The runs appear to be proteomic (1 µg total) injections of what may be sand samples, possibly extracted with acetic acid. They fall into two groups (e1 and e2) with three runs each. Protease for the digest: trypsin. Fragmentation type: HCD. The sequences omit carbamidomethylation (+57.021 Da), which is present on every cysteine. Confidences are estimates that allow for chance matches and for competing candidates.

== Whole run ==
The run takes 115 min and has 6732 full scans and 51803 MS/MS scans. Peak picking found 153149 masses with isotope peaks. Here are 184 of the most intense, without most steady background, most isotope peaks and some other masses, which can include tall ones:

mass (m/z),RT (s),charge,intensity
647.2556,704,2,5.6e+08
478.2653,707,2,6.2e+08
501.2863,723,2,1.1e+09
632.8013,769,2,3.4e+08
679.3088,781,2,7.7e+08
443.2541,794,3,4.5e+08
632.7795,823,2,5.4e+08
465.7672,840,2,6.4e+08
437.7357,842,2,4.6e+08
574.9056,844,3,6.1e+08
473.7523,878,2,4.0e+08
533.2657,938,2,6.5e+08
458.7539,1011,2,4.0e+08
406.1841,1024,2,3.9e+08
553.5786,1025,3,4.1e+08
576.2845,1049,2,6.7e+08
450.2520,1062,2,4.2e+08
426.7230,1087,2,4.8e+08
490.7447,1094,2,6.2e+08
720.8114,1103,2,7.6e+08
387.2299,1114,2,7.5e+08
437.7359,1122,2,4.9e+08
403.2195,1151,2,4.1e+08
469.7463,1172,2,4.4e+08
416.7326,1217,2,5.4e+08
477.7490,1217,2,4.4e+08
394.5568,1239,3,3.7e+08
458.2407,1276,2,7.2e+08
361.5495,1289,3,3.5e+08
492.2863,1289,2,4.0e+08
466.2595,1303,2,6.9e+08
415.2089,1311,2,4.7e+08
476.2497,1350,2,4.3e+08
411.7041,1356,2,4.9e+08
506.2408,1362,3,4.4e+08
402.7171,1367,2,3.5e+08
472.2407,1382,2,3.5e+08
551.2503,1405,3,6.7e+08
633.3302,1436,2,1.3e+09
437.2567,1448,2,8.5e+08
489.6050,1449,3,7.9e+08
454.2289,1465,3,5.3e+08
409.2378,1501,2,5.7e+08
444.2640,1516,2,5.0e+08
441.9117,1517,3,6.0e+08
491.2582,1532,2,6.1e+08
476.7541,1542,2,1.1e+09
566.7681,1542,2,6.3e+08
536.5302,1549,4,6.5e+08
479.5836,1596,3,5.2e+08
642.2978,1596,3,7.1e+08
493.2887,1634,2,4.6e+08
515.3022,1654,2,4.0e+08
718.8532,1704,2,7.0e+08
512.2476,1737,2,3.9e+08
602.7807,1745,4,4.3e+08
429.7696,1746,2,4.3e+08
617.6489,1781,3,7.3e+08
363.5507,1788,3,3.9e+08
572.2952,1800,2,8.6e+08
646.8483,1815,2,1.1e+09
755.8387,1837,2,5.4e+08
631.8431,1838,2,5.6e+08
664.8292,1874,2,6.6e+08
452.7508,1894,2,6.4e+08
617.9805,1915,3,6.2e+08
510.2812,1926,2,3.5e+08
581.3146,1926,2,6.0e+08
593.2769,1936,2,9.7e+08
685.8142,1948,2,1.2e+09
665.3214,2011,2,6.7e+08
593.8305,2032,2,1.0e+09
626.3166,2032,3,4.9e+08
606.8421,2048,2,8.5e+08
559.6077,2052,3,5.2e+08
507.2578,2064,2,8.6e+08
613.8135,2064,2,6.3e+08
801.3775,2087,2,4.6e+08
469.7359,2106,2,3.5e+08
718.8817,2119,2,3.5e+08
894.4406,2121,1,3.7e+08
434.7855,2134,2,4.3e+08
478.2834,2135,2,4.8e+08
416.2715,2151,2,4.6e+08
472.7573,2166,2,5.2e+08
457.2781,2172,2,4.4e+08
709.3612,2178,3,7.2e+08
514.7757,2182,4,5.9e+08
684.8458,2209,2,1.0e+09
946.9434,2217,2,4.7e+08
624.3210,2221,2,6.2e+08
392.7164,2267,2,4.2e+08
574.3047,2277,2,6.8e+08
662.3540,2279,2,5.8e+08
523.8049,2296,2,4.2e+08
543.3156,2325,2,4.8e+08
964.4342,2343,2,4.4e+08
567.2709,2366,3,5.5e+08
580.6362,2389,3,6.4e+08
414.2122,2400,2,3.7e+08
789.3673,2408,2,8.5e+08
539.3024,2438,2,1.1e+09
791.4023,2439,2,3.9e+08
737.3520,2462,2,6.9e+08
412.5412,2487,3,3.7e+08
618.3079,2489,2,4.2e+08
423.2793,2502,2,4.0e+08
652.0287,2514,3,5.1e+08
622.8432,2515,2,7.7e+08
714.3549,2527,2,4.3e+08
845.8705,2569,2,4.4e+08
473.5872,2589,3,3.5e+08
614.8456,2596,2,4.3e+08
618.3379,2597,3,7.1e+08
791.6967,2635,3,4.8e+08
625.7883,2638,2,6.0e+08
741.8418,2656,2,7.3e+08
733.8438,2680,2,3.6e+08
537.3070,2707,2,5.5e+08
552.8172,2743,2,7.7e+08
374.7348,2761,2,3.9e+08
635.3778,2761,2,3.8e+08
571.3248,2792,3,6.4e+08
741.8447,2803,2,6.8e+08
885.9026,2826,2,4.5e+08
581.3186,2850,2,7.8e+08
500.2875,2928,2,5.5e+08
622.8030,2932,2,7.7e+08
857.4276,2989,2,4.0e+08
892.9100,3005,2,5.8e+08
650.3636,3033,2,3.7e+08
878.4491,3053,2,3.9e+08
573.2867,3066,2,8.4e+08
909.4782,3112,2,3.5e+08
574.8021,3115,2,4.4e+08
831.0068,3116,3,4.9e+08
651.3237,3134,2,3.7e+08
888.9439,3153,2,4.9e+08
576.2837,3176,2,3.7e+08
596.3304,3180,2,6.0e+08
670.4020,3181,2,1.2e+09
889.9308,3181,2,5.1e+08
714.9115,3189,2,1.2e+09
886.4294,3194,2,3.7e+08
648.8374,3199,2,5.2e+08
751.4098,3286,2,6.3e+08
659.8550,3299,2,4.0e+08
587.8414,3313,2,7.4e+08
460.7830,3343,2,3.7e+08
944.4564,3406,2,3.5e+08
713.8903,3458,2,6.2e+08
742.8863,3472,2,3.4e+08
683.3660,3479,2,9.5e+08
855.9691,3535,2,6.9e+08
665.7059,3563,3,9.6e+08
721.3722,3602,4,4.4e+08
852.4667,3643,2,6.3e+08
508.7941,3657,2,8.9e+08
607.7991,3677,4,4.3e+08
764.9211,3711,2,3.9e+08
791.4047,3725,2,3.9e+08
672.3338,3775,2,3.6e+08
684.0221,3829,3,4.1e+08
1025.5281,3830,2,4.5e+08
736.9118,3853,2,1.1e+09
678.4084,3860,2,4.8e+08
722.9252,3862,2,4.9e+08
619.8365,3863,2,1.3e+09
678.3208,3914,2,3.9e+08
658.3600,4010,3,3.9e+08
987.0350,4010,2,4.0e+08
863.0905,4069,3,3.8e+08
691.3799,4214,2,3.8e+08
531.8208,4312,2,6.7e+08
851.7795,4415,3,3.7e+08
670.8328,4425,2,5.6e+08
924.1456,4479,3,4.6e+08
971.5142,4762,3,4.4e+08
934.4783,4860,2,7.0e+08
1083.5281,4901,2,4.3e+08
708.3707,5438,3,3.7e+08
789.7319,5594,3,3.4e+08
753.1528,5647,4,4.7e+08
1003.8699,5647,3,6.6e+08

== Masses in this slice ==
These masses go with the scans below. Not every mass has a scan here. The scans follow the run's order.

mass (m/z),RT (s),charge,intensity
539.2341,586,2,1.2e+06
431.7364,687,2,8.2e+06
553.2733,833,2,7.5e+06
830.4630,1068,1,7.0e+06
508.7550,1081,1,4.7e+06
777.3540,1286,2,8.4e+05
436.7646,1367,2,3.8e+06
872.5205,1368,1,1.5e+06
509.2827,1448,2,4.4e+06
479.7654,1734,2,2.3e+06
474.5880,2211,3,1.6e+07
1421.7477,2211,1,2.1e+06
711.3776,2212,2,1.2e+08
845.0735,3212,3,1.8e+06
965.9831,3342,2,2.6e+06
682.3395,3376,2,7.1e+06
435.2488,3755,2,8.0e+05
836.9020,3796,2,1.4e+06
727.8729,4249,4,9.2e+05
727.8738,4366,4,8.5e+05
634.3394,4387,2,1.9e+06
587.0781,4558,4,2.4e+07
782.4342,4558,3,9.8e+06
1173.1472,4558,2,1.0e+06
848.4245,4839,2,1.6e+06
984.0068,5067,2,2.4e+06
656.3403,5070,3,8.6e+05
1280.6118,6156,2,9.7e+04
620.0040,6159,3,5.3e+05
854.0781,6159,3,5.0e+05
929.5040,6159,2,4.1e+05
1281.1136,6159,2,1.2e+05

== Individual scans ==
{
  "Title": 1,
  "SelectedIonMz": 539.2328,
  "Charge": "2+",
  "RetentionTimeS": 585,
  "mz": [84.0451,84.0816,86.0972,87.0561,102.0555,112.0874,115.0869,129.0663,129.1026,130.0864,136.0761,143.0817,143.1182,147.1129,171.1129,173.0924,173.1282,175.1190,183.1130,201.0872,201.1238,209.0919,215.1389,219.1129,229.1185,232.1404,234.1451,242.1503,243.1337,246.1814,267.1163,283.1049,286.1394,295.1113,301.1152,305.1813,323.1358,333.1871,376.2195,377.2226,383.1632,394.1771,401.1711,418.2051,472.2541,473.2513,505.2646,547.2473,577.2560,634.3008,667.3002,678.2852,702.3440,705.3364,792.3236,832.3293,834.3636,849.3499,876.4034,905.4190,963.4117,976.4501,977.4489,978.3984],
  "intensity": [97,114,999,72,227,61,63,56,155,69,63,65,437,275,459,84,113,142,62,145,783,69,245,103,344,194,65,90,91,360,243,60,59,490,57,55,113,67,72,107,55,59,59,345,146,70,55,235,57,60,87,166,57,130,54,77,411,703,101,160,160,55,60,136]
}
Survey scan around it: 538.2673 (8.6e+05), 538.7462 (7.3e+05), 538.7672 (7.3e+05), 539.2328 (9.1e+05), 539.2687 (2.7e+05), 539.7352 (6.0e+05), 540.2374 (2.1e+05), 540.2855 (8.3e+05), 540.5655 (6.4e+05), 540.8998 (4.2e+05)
Interpretation: VEGNMEGEGR
Confidence: probable
Next best: -
Marked peaks: imm(E-H2O) at 84.0451; imm(N) at 87.0561; imm(E) at 102.0555; imm(R-NH3) at 112.0874; y1 at 175.1190; a2 at 201.1238; b2 at 229.1185; y2 at 232.1404; internal-EGN-H2O at 283.1049; b3 at 286.1394; internal-EGN at 301.1152; y4 at 418.2051; y5 at 547.2473; y6 at 678.2852; y7 at 792.3236; y8-NH3 at 832.3293; y8 at 849.3499; y9 at 978.3984
Looks chimeric with: VAAEAEEAASK, charge 2, m/z 538.27; its peaks: y1 at 147.1129; b2 at 171.1129; y2 at 234.1451; b3 at 242.1503; y3 at 305.1813; y4 at 376.2195; y5 at 505.2646; y6 at 634.3008; y7 at 705.3364; y9 at 905.4190

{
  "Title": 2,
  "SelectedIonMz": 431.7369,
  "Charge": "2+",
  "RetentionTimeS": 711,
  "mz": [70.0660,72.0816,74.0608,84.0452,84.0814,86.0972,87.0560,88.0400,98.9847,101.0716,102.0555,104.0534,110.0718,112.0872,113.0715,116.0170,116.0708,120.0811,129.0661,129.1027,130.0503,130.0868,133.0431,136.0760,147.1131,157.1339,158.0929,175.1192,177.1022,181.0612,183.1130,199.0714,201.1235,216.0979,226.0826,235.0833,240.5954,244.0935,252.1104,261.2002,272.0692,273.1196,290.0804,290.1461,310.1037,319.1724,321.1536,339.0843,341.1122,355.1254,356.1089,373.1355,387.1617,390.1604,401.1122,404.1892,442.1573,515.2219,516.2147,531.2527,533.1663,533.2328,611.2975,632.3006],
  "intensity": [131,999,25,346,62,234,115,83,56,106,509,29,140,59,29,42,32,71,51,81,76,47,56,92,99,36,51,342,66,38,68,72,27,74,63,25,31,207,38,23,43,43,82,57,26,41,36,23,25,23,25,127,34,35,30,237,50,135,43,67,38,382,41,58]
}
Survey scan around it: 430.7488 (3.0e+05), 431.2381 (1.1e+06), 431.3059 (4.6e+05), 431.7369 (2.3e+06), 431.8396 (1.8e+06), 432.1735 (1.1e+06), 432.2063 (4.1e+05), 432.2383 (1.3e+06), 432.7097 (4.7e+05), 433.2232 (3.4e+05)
Interpretation: no peptide assigned
Part of the spectrum fits: NEECEVENDR, charge 3, m/z 431.84; its peaks: y1 at 175.1192; b2 at 244.0935; y2 at 290.1461; b3 at 373.1355; y3 at 404.1892; b4 at 533.1663; y4 at 533.2328; y5 at 632.3006

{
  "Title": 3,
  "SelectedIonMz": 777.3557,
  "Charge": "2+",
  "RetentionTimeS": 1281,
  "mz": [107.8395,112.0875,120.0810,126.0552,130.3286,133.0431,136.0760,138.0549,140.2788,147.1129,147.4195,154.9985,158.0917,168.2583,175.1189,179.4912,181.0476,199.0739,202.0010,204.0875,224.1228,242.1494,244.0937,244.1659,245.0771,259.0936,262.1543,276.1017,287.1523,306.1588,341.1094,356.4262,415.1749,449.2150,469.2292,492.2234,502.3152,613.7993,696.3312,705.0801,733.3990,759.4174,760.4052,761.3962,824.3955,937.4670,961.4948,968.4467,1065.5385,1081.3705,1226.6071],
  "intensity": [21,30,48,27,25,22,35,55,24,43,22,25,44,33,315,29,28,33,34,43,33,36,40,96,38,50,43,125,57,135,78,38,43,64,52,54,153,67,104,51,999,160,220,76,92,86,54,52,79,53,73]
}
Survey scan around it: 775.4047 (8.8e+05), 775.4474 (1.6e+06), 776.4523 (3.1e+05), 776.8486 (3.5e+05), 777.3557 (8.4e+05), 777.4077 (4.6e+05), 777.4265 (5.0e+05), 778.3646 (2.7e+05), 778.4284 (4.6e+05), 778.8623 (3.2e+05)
Interpretation: no peptide assigned

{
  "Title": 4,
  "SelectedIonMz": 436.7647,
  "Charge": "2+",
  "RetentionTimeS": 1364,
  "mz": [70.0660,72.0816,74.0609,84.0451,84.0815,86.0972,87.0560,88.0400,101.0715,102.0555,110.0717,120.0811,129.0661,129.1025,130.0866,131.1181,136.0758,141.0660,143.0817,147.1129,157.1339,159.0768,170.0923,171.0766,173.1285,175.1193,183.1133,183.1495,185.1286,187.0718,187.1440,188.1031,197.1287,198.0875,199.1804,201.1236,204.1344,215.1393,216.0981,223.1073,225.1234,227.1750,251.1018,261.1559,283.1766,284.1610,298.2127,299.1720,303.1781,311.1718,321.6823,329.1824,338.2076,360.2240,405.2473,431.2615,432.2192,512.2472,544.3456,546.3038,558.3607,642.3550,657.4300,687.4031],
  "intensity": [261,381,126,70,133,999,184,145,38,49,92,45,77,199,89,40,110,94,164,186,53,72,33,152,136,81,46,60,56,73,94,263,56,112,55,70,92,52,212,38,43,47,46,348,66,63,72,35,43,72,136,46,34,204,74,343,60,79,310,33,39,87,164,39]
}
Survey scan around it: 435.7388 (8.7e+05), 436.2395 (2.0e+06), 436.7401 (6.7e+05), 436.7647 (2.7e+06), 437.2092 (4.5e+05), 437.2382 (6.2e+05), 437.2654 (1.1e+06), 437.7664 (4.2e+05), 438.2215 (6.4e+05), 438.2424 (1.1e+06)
Interpretation: NTLIAVGGK
Confidence: secure
Next best: -
Marked peaks: imm(V) at 72.0816; imm(T) at 74.0609; imm(K-NH3) at 84.0815; imm(L/I) at 86.0972; a1 at 87.0560; y1-H2O at 129.1025; y1-NH3 at 130.0866; y1 at 147.1129; internal-IA-CO at 157.1339; internal-IA at 185.1286; internal-TL-CO at 187.1440; a2 at 188.1031; internal-TL-H2O at 197.1287; b2-H2O at 198.0875; internal-LI-CO at 199.1804; y2 at 204.1344; internal-TL at 215.1393; b2 at 216.0981; internal-LI at 227.1750; y3 at 261.1559; internal-LIA at 298.2127; b3-H2O at 311.1718; b3 at 329.1824; y4 at 360.2240; y5 at 431.2615; y6 at 544.3456; y7 at 657.4300

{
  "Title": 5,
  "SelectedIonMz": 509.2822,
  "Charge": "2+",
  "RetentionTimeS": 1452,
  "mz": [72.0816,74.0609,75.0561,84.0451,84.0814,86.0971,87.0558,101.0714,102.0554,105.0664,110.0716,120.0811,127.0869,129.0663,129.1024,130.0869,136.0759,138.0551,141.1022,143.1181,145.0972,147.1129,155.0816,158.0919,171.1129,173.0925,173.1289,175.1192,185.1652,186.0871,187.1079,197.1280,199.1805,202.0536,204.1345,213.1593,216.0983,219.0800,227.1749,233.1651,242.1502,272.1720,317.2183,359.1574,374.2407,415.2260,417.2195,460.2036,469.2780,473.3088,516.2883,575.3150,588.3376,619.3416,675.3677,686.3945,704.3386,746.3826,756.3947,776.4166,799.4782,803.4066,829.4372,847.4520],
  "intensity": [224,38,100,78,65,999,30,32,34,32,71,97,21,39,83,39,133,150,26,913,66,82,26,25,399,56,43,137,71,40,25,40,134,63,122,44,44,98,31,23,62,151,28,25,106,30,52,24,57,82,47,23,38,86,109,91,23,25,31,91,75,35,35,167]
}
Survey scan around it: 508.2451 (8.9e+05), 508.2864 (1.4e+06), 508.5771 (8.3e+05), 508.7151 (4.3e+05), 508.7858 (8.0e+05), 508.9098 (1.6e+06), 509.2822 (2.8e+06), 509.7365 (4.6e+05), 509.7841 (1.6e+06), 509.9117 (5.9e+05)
Interpretation: GIATSDVGIGK
Confidence: secure
Next best: -
Marked peaks: imm(V) at 72.0816; imm(T) at 74.0609; imm(K-NH3) at 84.0814; imm(L/I) at 86.0971; y1-H2O at 129.1024; y1-NH3 at 130.0869; a2 at 143.1181; internal-AT-CO at 145.0972; y1 at 147.1129; internal-AT-H2O at 155.0816; b2 at 171.1129; internal-AT at 173.0925; y2-NH3 at 187.1079; y2 at 204.1345; b3 at 242.1502; y3 at 317.2183; internal-SDVG at 359.1574; y4 at 374.2407; y9-H2O++ at 415.2260; y5 at 473.3088; y6 at 588.3376; y7 at 675.3677; y8 at 776.4166; y9-H2O at 829.4372; y9 at 847.4520

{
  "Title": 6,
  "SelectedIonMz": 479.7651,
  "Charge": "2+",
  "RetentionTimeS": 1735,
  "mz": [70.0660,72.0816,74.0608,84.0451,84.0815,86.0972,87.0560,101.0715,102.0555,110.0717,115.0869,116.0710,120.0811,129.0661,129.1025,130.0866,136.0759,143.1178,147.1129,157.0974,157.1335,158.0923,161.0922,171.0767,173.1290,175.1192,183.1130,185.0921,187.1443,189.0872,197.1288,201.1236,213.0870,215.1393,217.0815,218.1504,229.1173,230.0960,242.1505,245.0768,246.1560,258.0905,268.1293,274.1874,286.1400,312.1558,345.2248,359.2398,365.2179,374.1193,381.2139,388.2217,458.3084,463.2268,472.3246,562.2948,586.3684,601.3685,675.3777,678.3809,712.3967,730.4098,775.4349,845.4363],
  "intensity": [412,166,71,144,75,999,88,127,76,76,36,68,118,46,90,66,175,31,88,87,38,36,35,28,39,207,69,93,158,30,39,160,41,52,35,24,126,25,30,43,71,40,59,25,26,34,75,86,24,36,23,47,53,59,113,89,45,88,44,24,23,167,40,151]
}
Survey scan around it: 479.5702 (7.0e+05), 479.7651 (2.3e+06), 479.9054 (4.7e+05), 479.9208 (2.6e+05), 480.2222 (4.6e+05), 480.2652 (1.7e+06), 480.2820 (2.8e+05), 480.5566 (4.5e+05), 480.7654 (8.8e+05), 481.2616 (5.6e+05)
Interpretation: LDEEIIAR
Confidence: secure
Next best: -
Marked peaks: imm(E-H2O) at 84.0451; imm(L/I) at 86.0972; imm(E) at 102.0555; y1-NH3 at 158.0923; y1 at 175.1192; a2 at 201.1236; b2 at 229.1173; y2 at 246.1560; y3 at 359.2398; internal-DEE at 374.1193; y4 at 472.3246; y5 at 601.3685; y6-H2O at 712.3967; y6 at 730.4098; y7 at 845.4363

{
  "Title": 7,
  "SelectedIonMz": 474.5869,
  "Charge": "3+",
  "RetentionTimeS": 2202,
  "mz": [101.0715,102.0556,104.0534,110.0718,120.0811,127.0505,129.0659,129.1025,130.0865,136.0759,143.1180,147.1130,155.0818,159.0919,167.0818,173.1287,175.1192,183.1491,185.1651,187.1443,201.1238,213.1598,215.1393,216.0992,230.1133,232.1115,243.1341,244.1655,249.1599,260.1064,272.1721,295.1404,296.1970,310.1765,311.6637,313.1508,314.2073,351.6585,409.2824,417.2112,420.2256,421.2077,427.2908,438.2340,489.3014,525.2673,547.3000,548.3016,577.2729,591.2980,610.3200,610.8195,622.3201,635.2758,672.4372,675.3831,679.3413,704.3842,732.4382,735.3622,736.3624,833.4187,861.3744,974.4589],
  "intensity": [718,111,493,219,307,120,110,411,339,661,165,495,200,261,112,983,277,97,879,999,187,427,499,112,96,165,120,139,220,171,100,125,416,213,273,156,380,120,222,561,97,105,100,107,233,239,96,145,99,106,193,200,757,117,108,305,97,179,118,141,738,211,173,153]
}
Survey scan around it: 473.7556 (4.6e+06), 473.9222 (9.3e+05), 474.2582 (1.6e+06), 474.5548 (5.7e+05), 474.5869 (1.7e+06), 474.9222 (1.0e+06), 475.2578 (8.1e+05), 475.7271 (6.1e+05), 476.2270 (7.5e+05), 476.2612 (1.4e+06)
Interpretation: IVTIMQNPSQYK
Confidence: secure
Next best: -
Marked peaks: imm(Q) at 101.0715; imm(M) at 104.0534; y1-H2O at 129.1025; y1-NH3 at 130.0865; imm(Y) at 136.0759; y1 at 147.1130; a2 at 185.1651; b2 at 213.1598; internal-PSQ-H2O at 295.1404; b3-H2O at 296.1970; y2 at 310.1765; y5++ at 311.6637; internal-PSQ at 313.1508; b3 at 314.2073; b4-H2O at 409.2824; y3-H2O at 420.2256; y3-NH3 at 421.2077; b4 at 427.2908; y3 at 438.2340; y4 at 525.2673; y5 at 622.3201; y6 at 736.3624

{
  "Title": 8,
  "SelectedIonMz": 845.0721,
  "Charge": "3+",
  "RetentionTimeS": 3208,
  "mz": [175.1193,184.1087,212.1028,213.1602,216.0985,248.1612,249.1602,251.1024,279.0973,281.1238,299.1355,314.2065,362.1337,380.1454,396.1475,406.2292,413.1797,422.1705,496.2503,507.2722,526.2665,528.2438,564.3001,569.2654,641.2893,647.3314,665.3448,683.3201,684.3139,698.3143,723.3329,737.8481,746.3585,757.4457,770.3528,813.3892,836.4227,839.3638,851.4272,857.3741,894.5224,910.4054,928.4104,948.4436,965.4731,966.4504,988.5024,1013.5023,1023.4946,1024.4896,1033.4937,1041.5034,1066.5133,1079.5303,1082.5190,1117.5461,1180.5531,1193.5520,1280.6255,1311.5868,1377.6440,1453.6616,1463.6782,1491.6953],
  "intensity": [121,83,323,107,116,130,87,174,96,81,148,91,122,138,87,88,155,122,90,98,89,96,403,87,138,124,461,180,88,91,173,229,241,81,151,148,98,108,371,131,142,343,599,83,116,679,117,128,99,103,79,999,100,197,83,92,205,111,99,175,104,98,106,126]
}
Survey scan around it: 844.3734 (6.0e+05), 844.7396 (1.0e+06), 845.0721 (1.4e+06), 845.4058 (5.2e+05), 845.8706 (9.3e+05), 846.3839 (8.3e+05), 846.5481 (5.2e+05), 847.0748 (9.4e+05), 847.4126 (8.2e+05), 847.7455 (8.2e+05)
Interpretation: DPFSVHSSAIPNSNIDWTGTGTTK selected as M+1
Confidence: secure
Next best: -
Marked peaks: internal-PN-CO at 184.1087; internal-PN at 212.1028; internal-GTG at 216.0985; y2 at 248.1612; internal-PNS-H2O at 281.1238; internal-PNS at 299.1355; y4 at 406.2292; internal-PNSN at 413.1797; y5 at 507.2722; b5-H2O at 528.2438; y6 at 564.3001; internal-PNSNID at 641.2893; y7-H2O at 647.3314; y7 at 665.3448; b6 at 683.3201; y14-NH3++ at 737.8481; y14++ at 746.3585; b7 at 770.3528; b8-H2O at 839.3638; y8 at 851.4272; b8 at 857.3741; b9-H2O at 910.4054; b9 at 928.4104; y9-H2O at 948.4436; y9 at 966.4504; a10 at 1013.5023; b10-H2O at 1023.4946; b10-H2O iso1 at 1024.4896; b10 at 1041.5034; y10 at 1079.5303; b23++ at 1193.5520; y12 at 1280.6255; y13-NH3 at 1377.6440; b14 at 1453.6616; y14 at 1491.6953

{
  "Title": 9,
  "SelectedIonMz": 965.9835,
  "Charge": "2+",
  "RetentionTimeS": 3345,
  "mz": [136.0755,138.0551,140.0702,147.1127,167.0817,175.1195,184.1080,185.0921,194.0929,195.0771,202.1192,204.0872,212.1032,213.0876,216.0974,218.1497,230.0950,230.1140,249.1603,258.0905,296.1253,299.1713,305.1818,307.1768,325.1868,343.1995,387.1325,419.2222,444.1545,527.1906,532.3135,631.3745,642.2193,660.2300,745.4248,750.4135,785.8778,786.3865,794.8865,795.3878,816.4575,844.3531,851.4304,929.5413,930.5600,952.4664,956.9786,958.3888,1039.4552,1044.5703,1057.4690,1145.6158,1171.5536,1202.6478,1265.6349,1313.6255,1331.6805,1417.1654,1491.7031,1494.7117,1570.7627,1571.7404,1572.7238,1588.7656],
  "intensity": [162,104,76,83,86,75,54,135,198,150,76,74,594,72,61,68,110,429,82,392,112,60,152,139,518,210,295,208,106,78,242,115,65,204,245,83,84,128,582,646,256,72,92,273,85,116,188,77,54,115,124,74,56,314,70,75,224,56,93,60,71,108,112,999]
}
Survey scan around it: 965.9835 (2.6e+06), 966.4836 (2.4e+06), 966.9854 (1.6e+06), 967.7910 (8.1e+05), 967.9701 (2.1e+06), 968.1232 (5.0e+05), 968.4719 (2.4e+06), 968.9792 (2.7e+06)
Interpretation: QTIPCEGTDLANVLNSAK
Confidence: secure
Next best: -
Marked peaks: y1 at 147.1127; a2 at 202.1192; b2-H2O at 212.1032; b2-NH3 at 213.0876; y2 at 218.1497; internal-PC-CO at 230.0950; b2 at 230.1140; internal-PC at 258.0905; internal-LAN at 299.1713; y3 at 305.1818; b3-H2O at 325.1868; b3 at 343.1995; internal-PCE at 387.1325; y4 at 419.2222; internal-PCEG at 444.1545; y5 at 532.3135; y6 at 631.3745; internal-PCEGTD at 660.2300; y7 at 745.4248; y15-H2O++ at 785.8778; y15-H2O++ iso1 at 786.3865; y15++ at 794.8865; y15++ iso1 at 795.3878; y8 at 816.4575; y16++ at 851.4304; y9 at 929.5413; precursor-H2O++ at 956.9786; y10 at 1044.5703; y11 at 1145.6158; y12 at 1202.6478; y13 at 1331.6805; y14 at 1491.7031; b14-H2O at 1494.7117; y15-H2O at 1570.7627; y15-NH3 at 1571.7404; y15 at 1588.7656

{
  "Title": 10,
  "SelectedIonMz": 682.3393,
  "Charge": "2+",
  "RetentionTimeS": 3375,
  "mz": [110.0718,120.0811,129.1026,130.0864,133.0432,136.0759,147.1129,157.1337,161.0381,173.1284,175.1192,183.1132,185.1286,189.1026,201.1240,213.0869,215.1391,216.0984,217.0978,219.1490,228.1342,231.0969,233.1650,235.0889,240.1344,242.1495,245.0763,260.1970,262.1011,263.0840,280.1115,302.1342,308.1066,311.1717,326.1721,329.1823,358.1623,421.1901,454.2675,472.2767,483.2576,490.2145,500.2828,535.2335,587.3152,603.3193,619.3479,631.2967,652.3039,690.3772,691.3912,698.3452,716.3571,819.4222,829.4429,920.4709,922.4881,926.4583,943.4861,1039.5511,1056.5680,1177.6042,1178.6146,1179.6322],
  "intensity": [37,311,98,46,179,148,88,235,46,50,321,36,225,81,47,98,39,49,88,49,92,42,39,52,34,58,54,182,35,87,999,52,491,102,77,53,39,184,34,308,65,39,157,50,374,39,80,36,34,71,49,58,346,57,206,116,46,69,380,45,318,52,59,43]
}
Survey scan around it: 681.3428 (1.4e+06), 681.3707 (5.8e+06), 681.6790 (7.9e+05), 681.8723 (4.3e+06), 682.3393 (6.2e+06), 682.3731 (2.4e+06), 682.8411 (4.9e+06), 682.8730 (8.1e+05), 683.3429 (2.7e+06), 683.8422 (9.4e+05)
Interpretation: CFLNLESPIDR
Confidence: secure
Next best: -
Marked peaks: imm(F) at 120.0811; a1 at 133.0432; y1 at 175.1192; internal-LN at 228.1342; a2 at 280.1115; b2 at 308.1066; internal-PID at 326.1721; b3 at 421.1901; y4-NH3 at 483.2576; y4 at 500.2828; b4 at 535.2335; y5 at 587.3152; b5-NH3 at 631.2967; y6-H2O at 698.3452; y6 at 716.3571; y7 at 829.4429; y8-NH3 at 926.4583; y8 at 943.4861; y9-NH3 at 1039.5511; y9 at 1056.5680
Looks chimeric with: LAGSLTEAFPDLK, charge 2, m/z 681.37; its peaks: y1 at 147.1129; b2 at 185.1286; b3 at 242.1495; y2 at 260.1970; b4 at 329.1823; y4 at 472.2767; y5 at 619.3479; y7 at 819.4222; y8 at 920.4709; y11 at 1177.6042

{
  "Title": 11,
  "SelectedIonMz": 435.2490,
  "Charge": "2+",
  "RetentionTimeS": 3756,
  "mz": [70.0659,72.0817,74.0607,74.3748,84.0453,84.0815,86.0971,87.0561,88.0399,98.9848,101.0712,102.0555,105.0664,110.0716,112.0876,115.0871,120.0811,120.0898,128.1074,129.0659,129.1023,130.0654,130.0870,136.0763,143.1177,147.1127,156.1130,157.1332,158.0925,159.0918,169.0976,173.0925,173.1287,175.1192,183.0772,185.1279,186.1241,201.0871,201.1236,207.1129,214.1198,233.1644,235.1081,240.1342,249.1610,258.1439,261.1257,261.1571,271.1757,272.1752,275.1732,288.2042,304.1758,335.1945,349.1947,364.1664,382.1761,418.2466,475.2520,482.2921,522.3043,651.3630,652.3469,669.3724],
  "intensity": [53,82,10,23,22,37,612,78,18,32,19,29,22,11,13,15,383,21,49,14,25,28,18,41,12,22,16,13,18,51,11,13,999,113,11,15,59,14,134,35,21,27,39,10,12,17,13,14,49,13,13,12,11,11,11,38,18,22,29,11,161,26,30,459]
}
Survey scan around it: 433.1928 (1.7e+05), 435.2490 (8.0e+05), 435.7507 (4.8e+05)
Interpretation: SIFSFLR
Confidence: favoured
Next best: SLFSFIR [outside chance]
The sequence fits with Ile and with Leu.
Marked peaks for the first candidate: imm(L/I) at 86.0971; imm(R-NH3) at 112.0876; imm(F) at 120.0811; y1-NH3 at 158.0925; a2 at 173.1287; y1 at 175.1192; b2 at 201.1236; internal-FS-CO at 207.1129; internal-FS at 235.1081; y2-NH3 at 271.1757; y2 at 288.2042; internal-FSF-H2O at 364.1664; internal-FSF at 382.1761; y3-NH3 at 418.2466; y4 at 522.3043; y5-H2O at 651.3630; y5-NH3 at 652.3469; y5 at 669.3724

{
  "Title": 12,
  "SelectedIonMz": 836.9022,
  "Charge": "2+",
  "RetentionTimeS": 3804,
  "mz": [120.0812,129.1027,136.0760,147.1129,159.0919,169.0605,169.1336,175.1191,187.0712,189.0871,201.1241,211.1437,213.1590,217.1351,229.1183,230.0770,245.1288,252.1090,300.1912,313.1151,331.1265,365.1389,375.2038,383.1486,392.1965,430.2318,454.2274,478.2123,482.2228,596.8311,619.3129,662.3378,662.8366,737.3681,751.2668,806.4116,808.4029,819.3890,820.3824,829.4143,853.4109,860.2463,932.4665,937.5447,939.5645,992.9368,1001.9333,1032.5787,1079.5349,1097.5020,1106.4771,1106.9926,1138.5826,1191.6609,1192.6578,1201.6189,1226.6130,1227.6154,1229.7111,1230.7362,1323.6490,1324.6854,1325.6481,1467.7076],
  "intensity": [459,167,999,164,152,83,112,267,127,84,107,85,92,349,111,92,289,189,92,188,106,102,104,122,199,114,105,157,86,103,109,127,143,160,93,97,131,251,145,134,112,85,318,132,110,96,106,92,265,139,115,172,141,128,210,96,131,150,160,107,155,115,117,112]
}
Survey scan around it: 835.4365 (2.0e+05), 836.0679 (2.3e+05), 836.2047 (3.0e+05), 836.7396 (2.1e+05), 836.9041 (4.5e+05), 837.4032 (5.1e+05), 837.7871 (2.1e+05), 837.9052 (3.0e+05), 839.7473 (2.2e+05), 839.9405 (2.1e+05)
Interpretation: EGYPFFINNLDTDK
Confidence: secure
Next best: -
Marked peaks: imm(F) at 120.0812; y1-H2O at 129.1027; imm(Y) at 136.0760; y1 at 147.1129; b2-H2O at 169.0605; b2 at 187.0712; internal-FIN at 375.2038; internal-PFF at 392.1965; y4 at 478.2123; y11++ at 662.3378; y11++ iso1 at 662.8366; y7 at 819.3890; y8 at 932.4665; y9 at 1079.5349; y10 at 1226.6130; y10 iso1 at 1227.6154; y11 at 1323.6490

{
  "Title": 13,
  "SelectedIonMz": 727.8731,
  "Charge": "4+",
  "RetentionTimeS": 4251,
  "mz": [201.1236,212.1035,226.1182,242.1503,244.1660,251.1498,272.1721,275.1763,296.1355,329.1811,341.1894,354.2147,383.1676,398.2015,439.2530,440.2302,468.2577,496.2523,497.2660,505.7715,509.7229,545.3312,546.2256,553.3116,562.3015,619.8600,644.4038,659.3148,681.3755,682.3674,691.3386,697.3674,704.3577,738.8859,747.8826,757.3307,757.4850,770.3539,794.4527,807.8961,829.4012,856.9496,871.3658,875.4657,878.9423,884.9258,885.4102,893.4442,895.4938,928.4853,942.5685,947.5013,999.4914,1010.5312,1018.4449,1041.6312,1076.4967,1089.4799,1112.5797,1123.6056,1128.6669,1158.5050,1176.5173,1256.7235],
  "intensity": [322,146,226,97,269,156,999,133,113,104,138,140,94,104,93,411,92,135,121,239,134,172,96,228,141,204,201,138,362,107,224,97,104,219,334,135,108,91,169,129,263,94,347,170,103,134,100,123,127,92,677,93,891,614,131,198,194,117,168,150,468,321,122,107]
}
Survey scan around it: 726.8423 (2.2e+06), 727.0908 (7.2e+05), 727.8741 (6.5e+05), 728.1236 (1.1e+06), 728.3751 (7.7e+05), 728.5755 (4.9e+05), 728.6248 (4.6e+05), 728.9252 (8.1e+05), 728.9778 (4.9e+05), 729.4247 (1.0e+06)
Interpretation: [+26.0157]-YIHLQLTDIQYSASHIPQSEQWPK
Confidence: favoured
Next best: -
Marked peaks: y2 at 244.1660; a2 at 275.1763; internal-ASH at 296.1355; b5++ at 341.1894; internal-SASH at 383.1676; b7-H2O++ at 439.2530; b3 at 440.2302; b8++ at 505.7715; b4 at 553.3116; b9++ at 562.3015; b5 at 681.3755; y12++ at 704.3577; y13++ at 747.8826; b6 at 794.4527; y14++ at 829.4012; y15-NH3++ at 884.9258; y7-NH3 at 885.4102; y15++ at 893.4442; b7 at 895.4938; y8 at 999.4914; b8 at 1010.5312; y9 at 1112.5797; b9 at 1123.6056

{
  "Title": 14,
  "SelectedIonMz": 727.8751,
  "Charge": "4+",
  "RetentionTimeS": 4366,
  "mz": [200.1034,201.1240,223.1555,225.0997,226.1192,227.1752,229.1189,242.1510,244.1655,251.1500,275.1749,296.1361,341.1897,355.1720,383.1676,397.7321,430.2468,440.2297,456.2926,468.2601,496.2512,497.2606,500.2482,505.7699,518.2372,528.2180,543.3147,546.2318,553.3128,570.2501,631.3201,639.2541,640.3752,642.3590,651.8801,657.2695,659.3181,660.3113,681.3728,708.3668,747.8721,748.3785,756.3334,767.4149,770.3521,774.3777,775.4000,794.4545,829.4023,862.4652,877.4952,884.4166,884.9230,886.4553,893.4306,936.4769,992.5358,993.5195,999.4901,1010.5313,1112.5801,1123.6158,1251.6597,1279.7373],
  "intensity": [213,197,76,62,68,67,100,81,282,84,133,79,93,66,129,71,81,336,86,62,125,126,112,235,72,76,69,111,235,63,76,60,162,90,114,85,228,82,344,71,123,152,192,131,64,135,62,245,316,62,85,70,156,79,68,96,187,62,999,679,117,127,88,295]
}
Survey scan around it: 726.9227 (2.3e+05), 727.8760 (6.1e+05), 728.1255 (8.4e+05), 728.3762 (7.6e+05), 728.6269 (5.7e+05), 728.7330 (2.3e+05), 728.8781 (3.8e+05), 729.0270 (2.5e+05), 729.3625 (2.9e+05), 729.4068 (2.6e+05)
Interpretation: [+26.0157]-YIHLQLTDIQYSASHIPQSEQWPK
Confidence: favoured
Next best: -
Marked peaks: internal-DI-CO at 201.1240; internal-IH-CO at 223.1555; internal-SH at 225.0997; internal-PQ at 226.1192; internal-DI at 229.1189; internal-LQ at 242.1510; y2 at 244.1655; internal-IH at 251.1500; a2 at 275.1749; internal-ASH at 296.1361; b5++ at 341.1897; internal-SASH at 383.1676; b6++ at 397.7321; y3 at 430.2468; b3 at 440.2297; b8-NH3++ at 497.2606; y8++ at 500.2482; b8++ at 505.7699; b4 at 553.3128; internal-PQSEQ at 570.2501; b5 at 681.3728; y13++ at 747.8721; y13++ iso1 at 748.3785; internal-PQSEQW at 756.3334; y6 at 774.3777; b6 at 794.4545; y14++ at 829.4023; b7-H2O at 877.4952; y15-NH3++ at 884.9230; y15++ at 893.4306; y8 at 999.4901; b8 at 1010.5313; y9 at 1112.5801; b9 at 1123.6158

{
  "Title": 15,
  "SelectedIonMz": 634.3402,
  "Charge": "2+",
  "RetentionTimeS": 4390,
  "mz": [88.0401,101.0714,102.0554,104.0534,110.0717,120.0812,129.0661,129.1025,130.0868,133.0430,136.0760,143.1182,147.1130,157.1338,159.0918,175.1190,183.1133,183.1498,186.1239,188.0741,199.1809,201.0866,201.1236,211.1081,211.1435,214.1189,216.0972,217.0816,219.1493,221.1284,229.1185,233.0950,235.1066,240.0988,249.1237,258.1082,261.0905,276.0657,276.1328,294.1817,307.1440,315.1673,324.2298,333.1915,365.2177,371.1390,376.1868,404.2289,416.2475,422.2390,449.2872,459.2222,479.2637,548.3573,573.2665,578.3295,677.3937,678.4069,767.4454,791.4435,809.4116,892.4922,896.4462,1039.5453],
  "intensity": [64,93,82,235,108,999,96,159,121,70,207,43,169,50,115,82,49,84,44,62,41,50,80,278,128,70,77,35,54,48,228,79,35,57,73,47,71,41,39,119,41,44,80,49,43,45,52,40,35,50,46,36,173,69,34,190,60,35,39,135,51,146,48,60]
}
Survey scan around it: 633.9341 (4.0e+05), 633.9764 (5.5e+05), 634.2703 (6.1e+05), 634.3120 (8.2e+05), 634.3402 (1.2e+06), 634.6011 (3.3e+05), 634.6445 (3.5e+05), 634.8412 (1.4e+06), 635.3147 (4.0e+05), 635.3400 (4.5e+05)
Interpretation: [+42.0106]-SVFTNVVGGAFK
Confidence: secure
Next best: -
Marked peaks: internal-GA-CO at 101.0714; a1 at 102.0554; imm(F) at 120.0812; internal-GA at 129.0661; y1-H2O at 129.1025; y1-NH3 at 130.0868; y1 at 147.1130; internal-NV-CO at 186.1239; a2 at 201.1236; b2-H2O at 211.1081; internal-NV at 214.1189; internal-TN at 216.0972; internal-FT-CO at 221.1284; b2 at 229.1185; internal-FT at 249.1237; internal-GAF at 276.1328; y2 at 294.1817; internal-TNV at 315.1673; y3 at 365.2177; b3 at 376.1868; y4-H2O at 404.2289; y4 at 422.2390; b4-H2O at 459.2222; y5 at 479.2637; b5-H2O at 573.2665; y6 at 578.3295; y7 at 677.3937; y8 at 791.4435; y9 at 892.4922; y10 at 1039.5453

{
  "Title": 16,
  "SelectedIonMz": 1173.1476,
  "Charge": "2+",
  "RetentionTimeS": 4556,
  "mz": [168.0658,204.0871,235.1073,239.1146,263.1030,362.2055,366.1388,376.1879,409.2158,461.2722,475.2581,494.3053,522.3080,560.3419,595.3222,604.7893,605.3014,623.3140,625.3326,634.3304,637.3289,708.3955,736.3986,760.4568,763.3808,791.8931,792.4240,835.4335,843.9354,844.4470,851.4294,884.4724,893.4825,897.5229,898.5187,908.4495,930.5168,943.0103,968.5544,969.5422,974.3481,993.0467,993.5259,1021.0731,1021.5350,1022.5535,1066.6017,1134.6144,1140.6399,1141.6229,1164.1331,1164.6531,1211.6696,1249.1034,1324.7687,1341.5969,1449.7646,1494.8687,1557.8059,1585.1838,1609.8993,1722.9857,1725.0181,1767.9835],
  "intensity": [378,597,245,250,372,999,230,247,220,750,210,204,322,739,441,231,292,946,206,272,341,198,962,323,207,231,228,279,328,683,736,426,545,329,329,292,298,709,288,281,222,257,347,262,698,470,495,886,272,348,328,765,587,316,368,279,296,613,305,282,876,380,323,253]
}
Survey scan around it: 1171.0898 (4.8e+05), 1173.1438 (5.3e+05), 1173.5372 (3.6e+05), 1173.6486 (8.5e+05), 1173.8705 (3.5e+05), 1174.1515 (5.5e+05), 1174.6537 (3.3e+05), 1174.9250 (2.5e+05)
Interpretation: VDLGTHIDGLIATAAHTVVVGASK
Confidence: secure
Next best: -
Marked peaks: internal-TH at 239.1146; y4 at 362.2055; y5 at 461.2722; y6 at 560.3419; a6 at 595.3222; b6-H2O at 605.3014; b6 at 623.3140; b7 at 736.3986; y8 at 760.4568; b17++ at 843.9354; b8 at 851.4294; b18-H2O++ at 884.4724; b18++ at 893.4825; y9 at 897.5229; y9 iso1 at 898.5187; b9 at 908.4495; y19++ at 930.5168; b19++ at 943.0103; y10 at 968.5544; b21++ at 1021.0731; b10 at 1021.5350; y11-NH3 at 1022.5535; b11 at 1134.6144; y12 at 1140.6399; precursor-H2O++ at 1164.1331; precursor-NH3++ at 1164.6531; y13 at 1211.6696; y14 at 1324.7687; y16 at 1494.8687; y17 at 1609.8993; y18 at 1722.9857

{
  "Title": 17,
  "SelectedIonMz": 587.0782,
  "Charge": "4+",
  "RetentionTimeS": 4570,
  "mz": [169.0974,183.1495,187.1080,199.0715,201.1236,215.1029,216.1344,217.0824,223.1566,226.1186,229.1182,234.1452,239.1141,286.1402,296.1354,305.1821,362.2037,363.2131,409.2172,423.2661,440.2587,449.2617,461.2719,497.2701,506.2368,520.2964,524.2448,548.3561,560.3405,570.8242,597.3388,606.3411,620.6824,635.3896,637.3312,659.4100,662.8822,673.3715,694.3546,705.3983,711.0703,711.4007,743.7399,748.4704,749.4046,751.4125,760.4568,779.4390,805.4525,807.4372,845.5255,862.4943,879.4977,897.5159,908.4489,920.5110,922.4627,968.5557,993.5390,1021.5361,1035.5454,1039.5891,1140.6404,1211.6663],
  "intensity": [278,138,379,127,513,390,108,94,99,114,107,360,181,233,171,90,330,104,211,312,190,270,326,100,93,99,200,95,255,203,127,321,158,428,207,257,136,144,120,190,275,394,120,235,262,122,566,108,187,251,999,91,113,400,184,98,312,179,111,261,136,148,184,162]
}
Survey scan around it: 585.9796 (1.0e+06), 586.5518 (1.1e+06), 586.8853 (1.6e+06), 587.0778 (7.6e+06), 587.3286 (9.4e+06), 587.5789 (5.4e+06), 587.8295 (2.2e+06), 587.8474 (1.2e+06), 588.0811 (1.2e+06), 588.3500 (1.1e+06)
Same neutral mass as scan 16, at another charge and at about the same time. Recurring here: scan 16's y4, y5, y6, y8, y9, y10, y12 and y13.
Interpretation: VDLGTHIDGLIATAAHTVVVGASK
Confidence: secure
Next best: -
Marked peaks: a2 at 187.1080; internal-TV at 201.1236; b2 at 215.1029; y2-H2O at 216.1344; internal-DL at 229.1182; y2 at 234.1452; internal-TH at 239.1141; internal-DLG at 286.1402; internal-GTH at 296.1354; y3 at 305.1821; y4 at 362.2037; internal-LGTH at 409.2172; y9-H2O++ at 440.2587; y9++ at 449.2617; y5 at 461.2719; y11++ at 520.2964; y6 at 560.3405; y12++ at 570.8242; y13-H2O++ at 597.3388; y13++ at 606.3411; y19+++ at 620.6824; y7 at 659.4100; y14++ at 662.8822; y21+++ at 673.3715; y22+++ at 711.0703; y22+++ iso1 at 711.4007; y23+++ at 749.4046; y8 at 760.4568; y17++ at 805.4525; y9-H2O at 879.4977; y9 at 897.5159; b9 at 908.4489; y10 at 968.5557; a10 at 993.5390; b10 at 1021.5361; y11 at 1039.5891; y12 at 1140.6404; y13 at 1211.6663

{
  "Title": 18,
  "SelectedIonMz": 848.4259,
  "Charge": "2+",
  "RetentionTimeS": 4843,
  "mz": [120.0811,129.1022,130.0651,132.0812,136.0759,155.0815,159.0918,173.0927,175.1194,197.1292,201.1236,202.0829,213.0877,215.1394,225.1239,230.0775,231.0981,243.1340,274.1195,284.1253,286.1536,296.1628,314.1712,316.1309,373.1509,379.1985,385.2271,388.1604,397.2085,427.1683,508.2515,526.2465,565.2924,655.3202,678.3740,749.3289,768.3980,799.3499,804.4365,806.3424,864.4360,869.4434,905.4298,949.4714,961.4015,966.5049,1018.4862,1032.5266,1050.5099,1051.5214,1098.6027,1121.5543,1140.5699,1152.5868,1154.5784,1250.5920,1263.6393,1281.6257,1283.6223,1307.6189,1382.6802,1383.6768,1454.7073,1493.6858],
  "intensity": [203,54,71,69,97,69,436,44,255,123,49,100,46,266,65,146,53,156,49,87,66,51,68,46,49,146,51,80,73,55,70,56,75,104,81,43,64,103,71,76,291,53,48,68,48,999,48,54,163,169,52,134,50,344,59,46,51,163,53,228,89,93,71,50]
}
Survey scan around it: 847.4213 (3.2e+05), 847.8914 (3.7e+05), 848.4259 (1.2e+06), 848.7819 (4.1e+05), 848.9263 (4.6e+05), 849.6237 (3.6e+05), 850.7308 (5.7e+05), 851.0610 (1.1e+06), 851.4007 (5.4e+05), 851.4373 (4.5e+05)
Interpretation: ELATEWPTLFAFDR
Confidence: secure
Next best: -
Marked peaks: imm(F) at 120.0811; internal-AT-H2O at 155.0815; imm(W) at 159.0918; internal-AT at 173.0927; y1 at 175.1194; internal-TE-H2O at 213.0877; a2 at 215.1394; b2-H2O at 225.1239; internal-TE at 231.0981; b2 at 243.1340; b3-H2O at 296.1628; b3 at 314.1712; internal-EW at 316.1309; b4-H2O at 397.2085; y4 at 508.2515; b5-H2O at 526.2465; y5 at 655.3202; y6 at 768.3980; y8-NH3 at 949.4714; y8 at 966.5049; y9 at 1152.5868; y10 at 1281.6257; y11 at 1382.6802; y11 iso1 at 1383.6768
Looks chimeric with: NSWGEAWGELGWFR, charge 2, m/z 847.89; its peaks: b2 at 202.0829; b3 at 388.1604; y4 at 565.2924; y5 at 678.3740; y7 at 864.4360; y8 at 1050.5099; y9 at 1121.5543; y10 at 1250.5920; y11 at 1307.6189

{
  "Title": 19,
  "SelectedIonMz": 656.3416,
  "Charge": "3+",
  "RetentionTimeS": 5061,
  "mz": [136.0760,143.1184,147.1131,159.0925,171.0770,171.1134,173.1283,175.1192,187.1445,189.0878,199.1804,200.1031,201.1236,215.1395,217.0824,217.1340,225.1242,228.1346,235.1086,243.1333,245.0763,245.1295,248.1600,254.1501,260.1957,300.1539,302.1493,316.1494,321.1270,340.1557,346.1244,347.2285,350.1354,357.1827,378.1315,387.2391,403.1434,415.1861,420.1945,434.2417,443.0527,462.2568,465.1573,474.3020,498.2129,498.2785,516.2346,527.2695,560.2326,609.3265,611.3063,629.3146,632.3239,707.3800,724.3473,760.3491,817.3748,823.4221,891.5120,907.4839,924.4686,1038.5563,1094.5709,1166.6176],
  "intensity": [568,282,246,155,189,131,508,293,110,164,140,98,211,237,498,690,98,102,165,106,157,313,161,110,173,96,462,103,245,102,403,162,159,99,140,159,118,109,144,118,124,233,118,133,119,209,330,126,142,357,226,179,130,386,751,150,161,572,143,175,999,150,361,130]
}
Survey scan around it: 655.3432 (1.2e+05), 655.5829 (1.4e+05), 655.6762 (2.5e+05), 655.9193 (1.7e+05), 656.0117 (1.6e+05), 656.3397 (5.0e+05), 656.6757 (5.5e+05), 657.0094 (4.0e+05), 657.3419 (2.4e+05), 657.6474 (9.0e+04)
Interpretation: TDEIGIPFGITVDFDSLK
Confidence: secure
Next best: -
Marked peaks: y1 at 147.1131; a2 at 189.0878; b2 at 217.0824; y2 at 260.1957; internal-EIG at 300.1539; internal-PFG at 302.1493; internal-TVD at 316.1494; b3 at 346.1244; y3 at 347.2285; internal-FDS at 350.1354; internal-DFD at 378.1315; internal-DEIG at 415.1861; y4 at 462.2568; b5 at 516.2346; y5 at 609.3265; b6-H2O at 611.3063; b6 at 629.3146; y6 at 724.3473; y7 at 823.4221; y8 at 924.4686; y10 at 1094.5709

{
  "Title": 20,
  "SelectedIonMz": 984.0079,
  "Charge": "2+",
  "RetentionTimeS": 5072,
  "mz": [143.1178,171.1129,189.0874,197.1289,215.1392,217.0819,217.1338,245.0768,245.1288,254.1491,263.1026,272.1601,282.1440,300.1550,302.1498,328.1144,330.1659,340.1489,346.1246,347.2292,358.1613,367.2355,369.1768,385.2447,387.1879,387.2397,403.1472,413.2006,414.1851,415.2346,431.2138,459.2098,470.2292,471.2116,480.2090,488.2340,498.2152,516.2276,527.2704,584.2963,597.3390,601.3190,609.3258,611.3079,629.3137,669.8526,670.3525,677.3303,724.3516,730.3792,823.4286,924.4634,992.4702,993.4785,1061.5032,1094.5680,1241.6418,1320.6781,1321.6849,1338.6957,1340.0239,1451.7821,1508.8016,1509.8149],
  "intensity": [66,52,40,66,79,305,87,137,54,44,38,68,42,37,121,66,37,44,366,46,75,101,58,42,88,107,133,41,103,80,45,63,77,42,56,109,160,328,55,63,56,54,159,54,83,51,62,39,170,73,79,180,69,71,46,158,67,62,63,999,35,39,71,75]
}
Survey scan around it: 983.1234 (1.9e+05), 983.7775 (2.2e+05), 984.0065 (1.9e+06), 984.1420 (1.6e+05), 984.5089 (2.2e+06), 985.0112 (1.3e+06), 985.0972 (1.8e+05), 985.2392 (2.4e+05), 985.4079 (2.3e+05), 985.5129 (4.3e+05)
The same neutral mass as scan 19, in a different charge state and at about the same time. Recurring here: that scan's b5, b6, y3, y5, y6, y7, y8 and y10.
Interpretation: TDEIGIPFGITVDFDSLK
Confidence: secure
Next best: -
Marked peaks: internal-IG-CO at 143.1178; internal-IG at 171.1129; a2 at 189.0874; internal-IT-H2O at 197.1289; internal-IT at 215.1392; b2 at 217.0819; internal-PF-CO at 217.1338; internal-DE at 245.0768; internal-PF at 245.1288; internal-GIT-H2O at 254.1491; internal-DF at 263.1026; internal-GIT at 272.1601; internal-EIG-H2O at 282.1440; internal-EIG at 300.1550; internal-PFG at 302.1498; b3-H2O at 328.1144; internal-DEI-H2O at 340.1489; b3 at 346.1246; y3 at 347.2292; internal-DEI at 358.1613; internal-GIPF at 415.2346; a4 at 431.2138; b4 at 459.2098; a5 at 488.2340; b5-H2O at 498.2152; b5 at 516.2276; a6 at 601.3190; y5 at 609.3258; b6-H2O at 611.3079; b6 at 629.3137; y12++ at 669.8526; y12++ iso1 at 670.3525; y6 at 724.3516; y7 at 823.4286; y8 at 924.4634; y10 at 1094.5680; y11 at 1241.6418; y12-H2O at 1320.6781; y12-H2O iso1 at 1321.6849; y12 at 1338.6957; y13 at 1451.7821; y14 at 1508.8016; y14 iso1 at 1509.8149

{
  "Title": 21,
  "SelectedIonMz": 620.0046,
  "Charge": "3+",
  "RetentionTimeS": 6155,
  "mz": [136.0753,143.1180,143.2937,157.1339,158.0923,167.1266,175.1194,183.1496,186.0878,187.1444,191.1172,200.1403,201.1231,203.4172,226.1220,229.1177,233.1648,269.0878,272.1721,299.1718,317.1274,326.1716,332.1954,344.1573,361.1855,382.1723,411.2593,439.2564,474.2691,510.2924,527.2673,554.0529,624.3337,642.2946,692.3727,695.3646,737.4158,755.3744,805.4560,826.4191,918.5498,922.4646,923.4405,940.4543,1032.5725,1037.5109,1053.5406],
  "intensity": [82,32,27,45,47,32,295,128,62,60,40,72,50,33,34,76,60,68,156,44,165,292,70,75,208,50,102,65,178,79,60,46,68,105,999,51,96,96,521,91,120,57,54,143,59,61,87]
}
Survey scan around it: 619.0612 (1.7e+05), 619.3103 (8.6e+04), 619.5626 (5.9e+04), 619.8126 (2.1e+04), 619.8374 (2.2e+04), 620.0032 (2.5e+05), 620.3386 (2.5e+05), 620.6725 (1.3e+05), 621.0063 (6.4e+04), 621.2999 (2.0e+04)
Interpretation: MGQPIDIANIIAFLADR
Confidence: secure
Next best: -
Marked peaks: y1-NH3 at 158.0923; y1 at 175.1194; internal-GQ at 186.0878; internal-ID-CO at 201.1231; internal-ID at 229.1177; internal-IAN at 299.1718; b3 at 317.1274; internal-PID at 326.1716; internal-IAF at 332.1954; y3-NH3 at 344.1573; y3 at 361.1855; internal-PIDI at 439.2564; y4 at 474.2691; internal-PIDIA at 510.2924; b5 at 527.2673; internal-PIDIAN at 624.3337; b6 at 642.2946; y6 at 692.3727; b7 at 755.3744; y7 at 805.4560; b8 at 826.4191; y8 at 918.5498; b9-NH3 at 923.4405; b9 at 940.4543; y9 at 1032.5725; b10 at 1053.5406

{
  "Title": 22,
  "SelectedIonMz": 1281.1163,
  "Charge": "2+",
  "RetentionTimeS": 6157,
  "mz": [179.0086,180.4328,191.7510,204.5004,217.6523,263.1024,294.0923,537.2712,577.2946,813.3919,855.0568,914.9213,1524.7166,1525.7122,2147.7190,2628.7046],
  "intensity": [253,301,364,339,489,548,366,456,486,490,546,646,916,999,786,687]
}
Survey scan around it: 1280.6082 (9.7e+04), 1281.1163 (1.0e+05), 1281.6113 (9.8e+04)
Interpretation: DFLQSFAGGLPGIDEAMSFGEMIK selected as M+1
Confidence: uncertain
Next best: -
Marked peaks: b2 at 263.1024; y5 at 577.2946; y14 at 1524.7166; y14 iso1 at 1525.7122

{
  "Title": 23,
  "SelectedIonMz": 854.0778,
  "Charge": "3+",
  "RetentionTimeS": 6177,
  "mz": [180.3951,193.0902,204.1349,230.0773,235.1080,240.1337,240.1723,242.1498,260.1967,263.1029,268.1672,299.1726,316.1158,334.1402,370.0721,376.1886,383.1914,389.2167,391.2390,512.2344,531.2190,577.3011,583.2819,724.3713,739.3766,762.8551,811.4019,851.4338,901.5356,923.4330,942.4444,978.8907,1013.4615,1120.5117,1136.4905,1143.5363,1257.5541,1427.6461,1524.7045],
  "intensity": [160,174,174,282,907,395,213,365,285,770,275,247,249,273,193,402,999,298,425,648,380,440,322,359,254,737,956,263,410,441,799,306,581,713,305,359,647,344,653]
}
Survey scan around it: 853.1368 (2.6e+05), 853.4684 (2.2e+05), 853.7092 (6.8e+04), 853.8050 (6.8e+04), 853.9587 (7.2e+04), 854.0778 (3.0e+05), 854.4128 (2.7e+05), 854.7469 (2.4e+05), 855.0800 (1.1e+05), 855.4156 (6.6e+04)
Interpretation: DFLQSFAGGLPGIDEAMSFGEMIK
Confidence: secure
Next best: -
Marked peaks: a2 at 235.1080; internal-LQ at 242.1498; y2 at 260.1967; b2 at 263.1029; internal-GLP at 268.1672; internal-AGGL at 299.1726; internal-DEA at 316.1158; internal-FGE at 334.1402; b3 at 376.1886; internal-PGID at 383.1914; internal-FLQ at 389.2167; y3 at 391.2390; internal-PGIDE at 512.2344; y5 at 577.3011; y6 at 724.3713; y14++ at 762.8551; y7 at 811.4019; b9 at 923.4330; y8 at 942.4444; y9 at 1013.4615; y11 at 1257.5541; y13 at 1427.6461; y14 at 1524.7045

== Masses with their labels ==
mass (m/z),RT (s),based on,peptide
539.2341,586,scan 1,VEGNMEGEGR
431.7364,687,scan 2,unknown
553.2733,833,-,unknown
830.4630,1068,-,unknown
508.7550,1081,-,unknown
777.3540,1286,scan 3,unknown
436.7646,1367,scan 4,NTLIAVGGK
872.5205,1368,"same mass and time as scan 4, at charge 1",NTLIAVGGK
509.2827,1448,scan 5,GIATSDVGIGK
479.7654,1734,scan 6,LDEEIIAR
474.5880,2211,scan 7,IVTIMQNPSQYK
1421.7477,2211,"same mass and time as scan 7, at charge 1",IVTIMQNPSQYK
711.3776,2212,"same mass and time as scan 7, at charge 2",IVTIMQNPSQYK
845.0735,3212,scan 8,DPFSVHSSAIPNSNIDWTGTGTTK selected as M+1
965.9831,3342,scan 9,QTIPCEGTDLANVLNSAK
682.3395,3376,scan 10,CFLNLESPIDR
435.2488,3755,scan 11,SIFSFLR (uncertain)
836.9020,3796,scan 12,EGYPFFINNLDTDK
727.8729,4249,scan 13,[+26.0157]-YIHLQLTDIQYSASHIPQSEQWPK (uncertain)
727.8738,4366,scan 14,[+26.0157]-YIHLQLTDIQYSASHIPQSEQWPK (uncertain)
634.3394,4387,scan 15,[+42.0106]-SVFTNVVGGAFK
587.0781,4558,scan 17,VDLGTHIDGLIATAAHTVVVGASK
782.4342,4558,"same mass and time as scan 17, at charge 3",VDLGTHIDGLIATAAHTVVVGASK
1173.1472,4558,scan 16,VDLGTHIDGLIATAAHTVVVGASK
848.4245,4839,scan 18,ELATEWPTLFAFDR
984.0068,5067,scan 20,TDEIGIPFGITVDFDSLK
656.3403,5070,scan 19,TDEIGIPFGITVDFDSLK
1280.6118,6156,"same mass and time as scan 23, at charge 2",DFLQSFAGGLPGIDEAMSFGEMIK
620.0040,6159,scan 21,MGQPIDIANIIAFLADR
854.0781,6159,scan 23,DFLQSFAGGLPGIDEAMSFGEMIK
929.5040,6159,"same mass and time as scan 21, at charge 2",MGQPIDIANIIAFLADR
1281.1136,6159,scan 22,DFLQSFAGGLPGIDEAMSFGEMIK selected as M+1 (uncertain)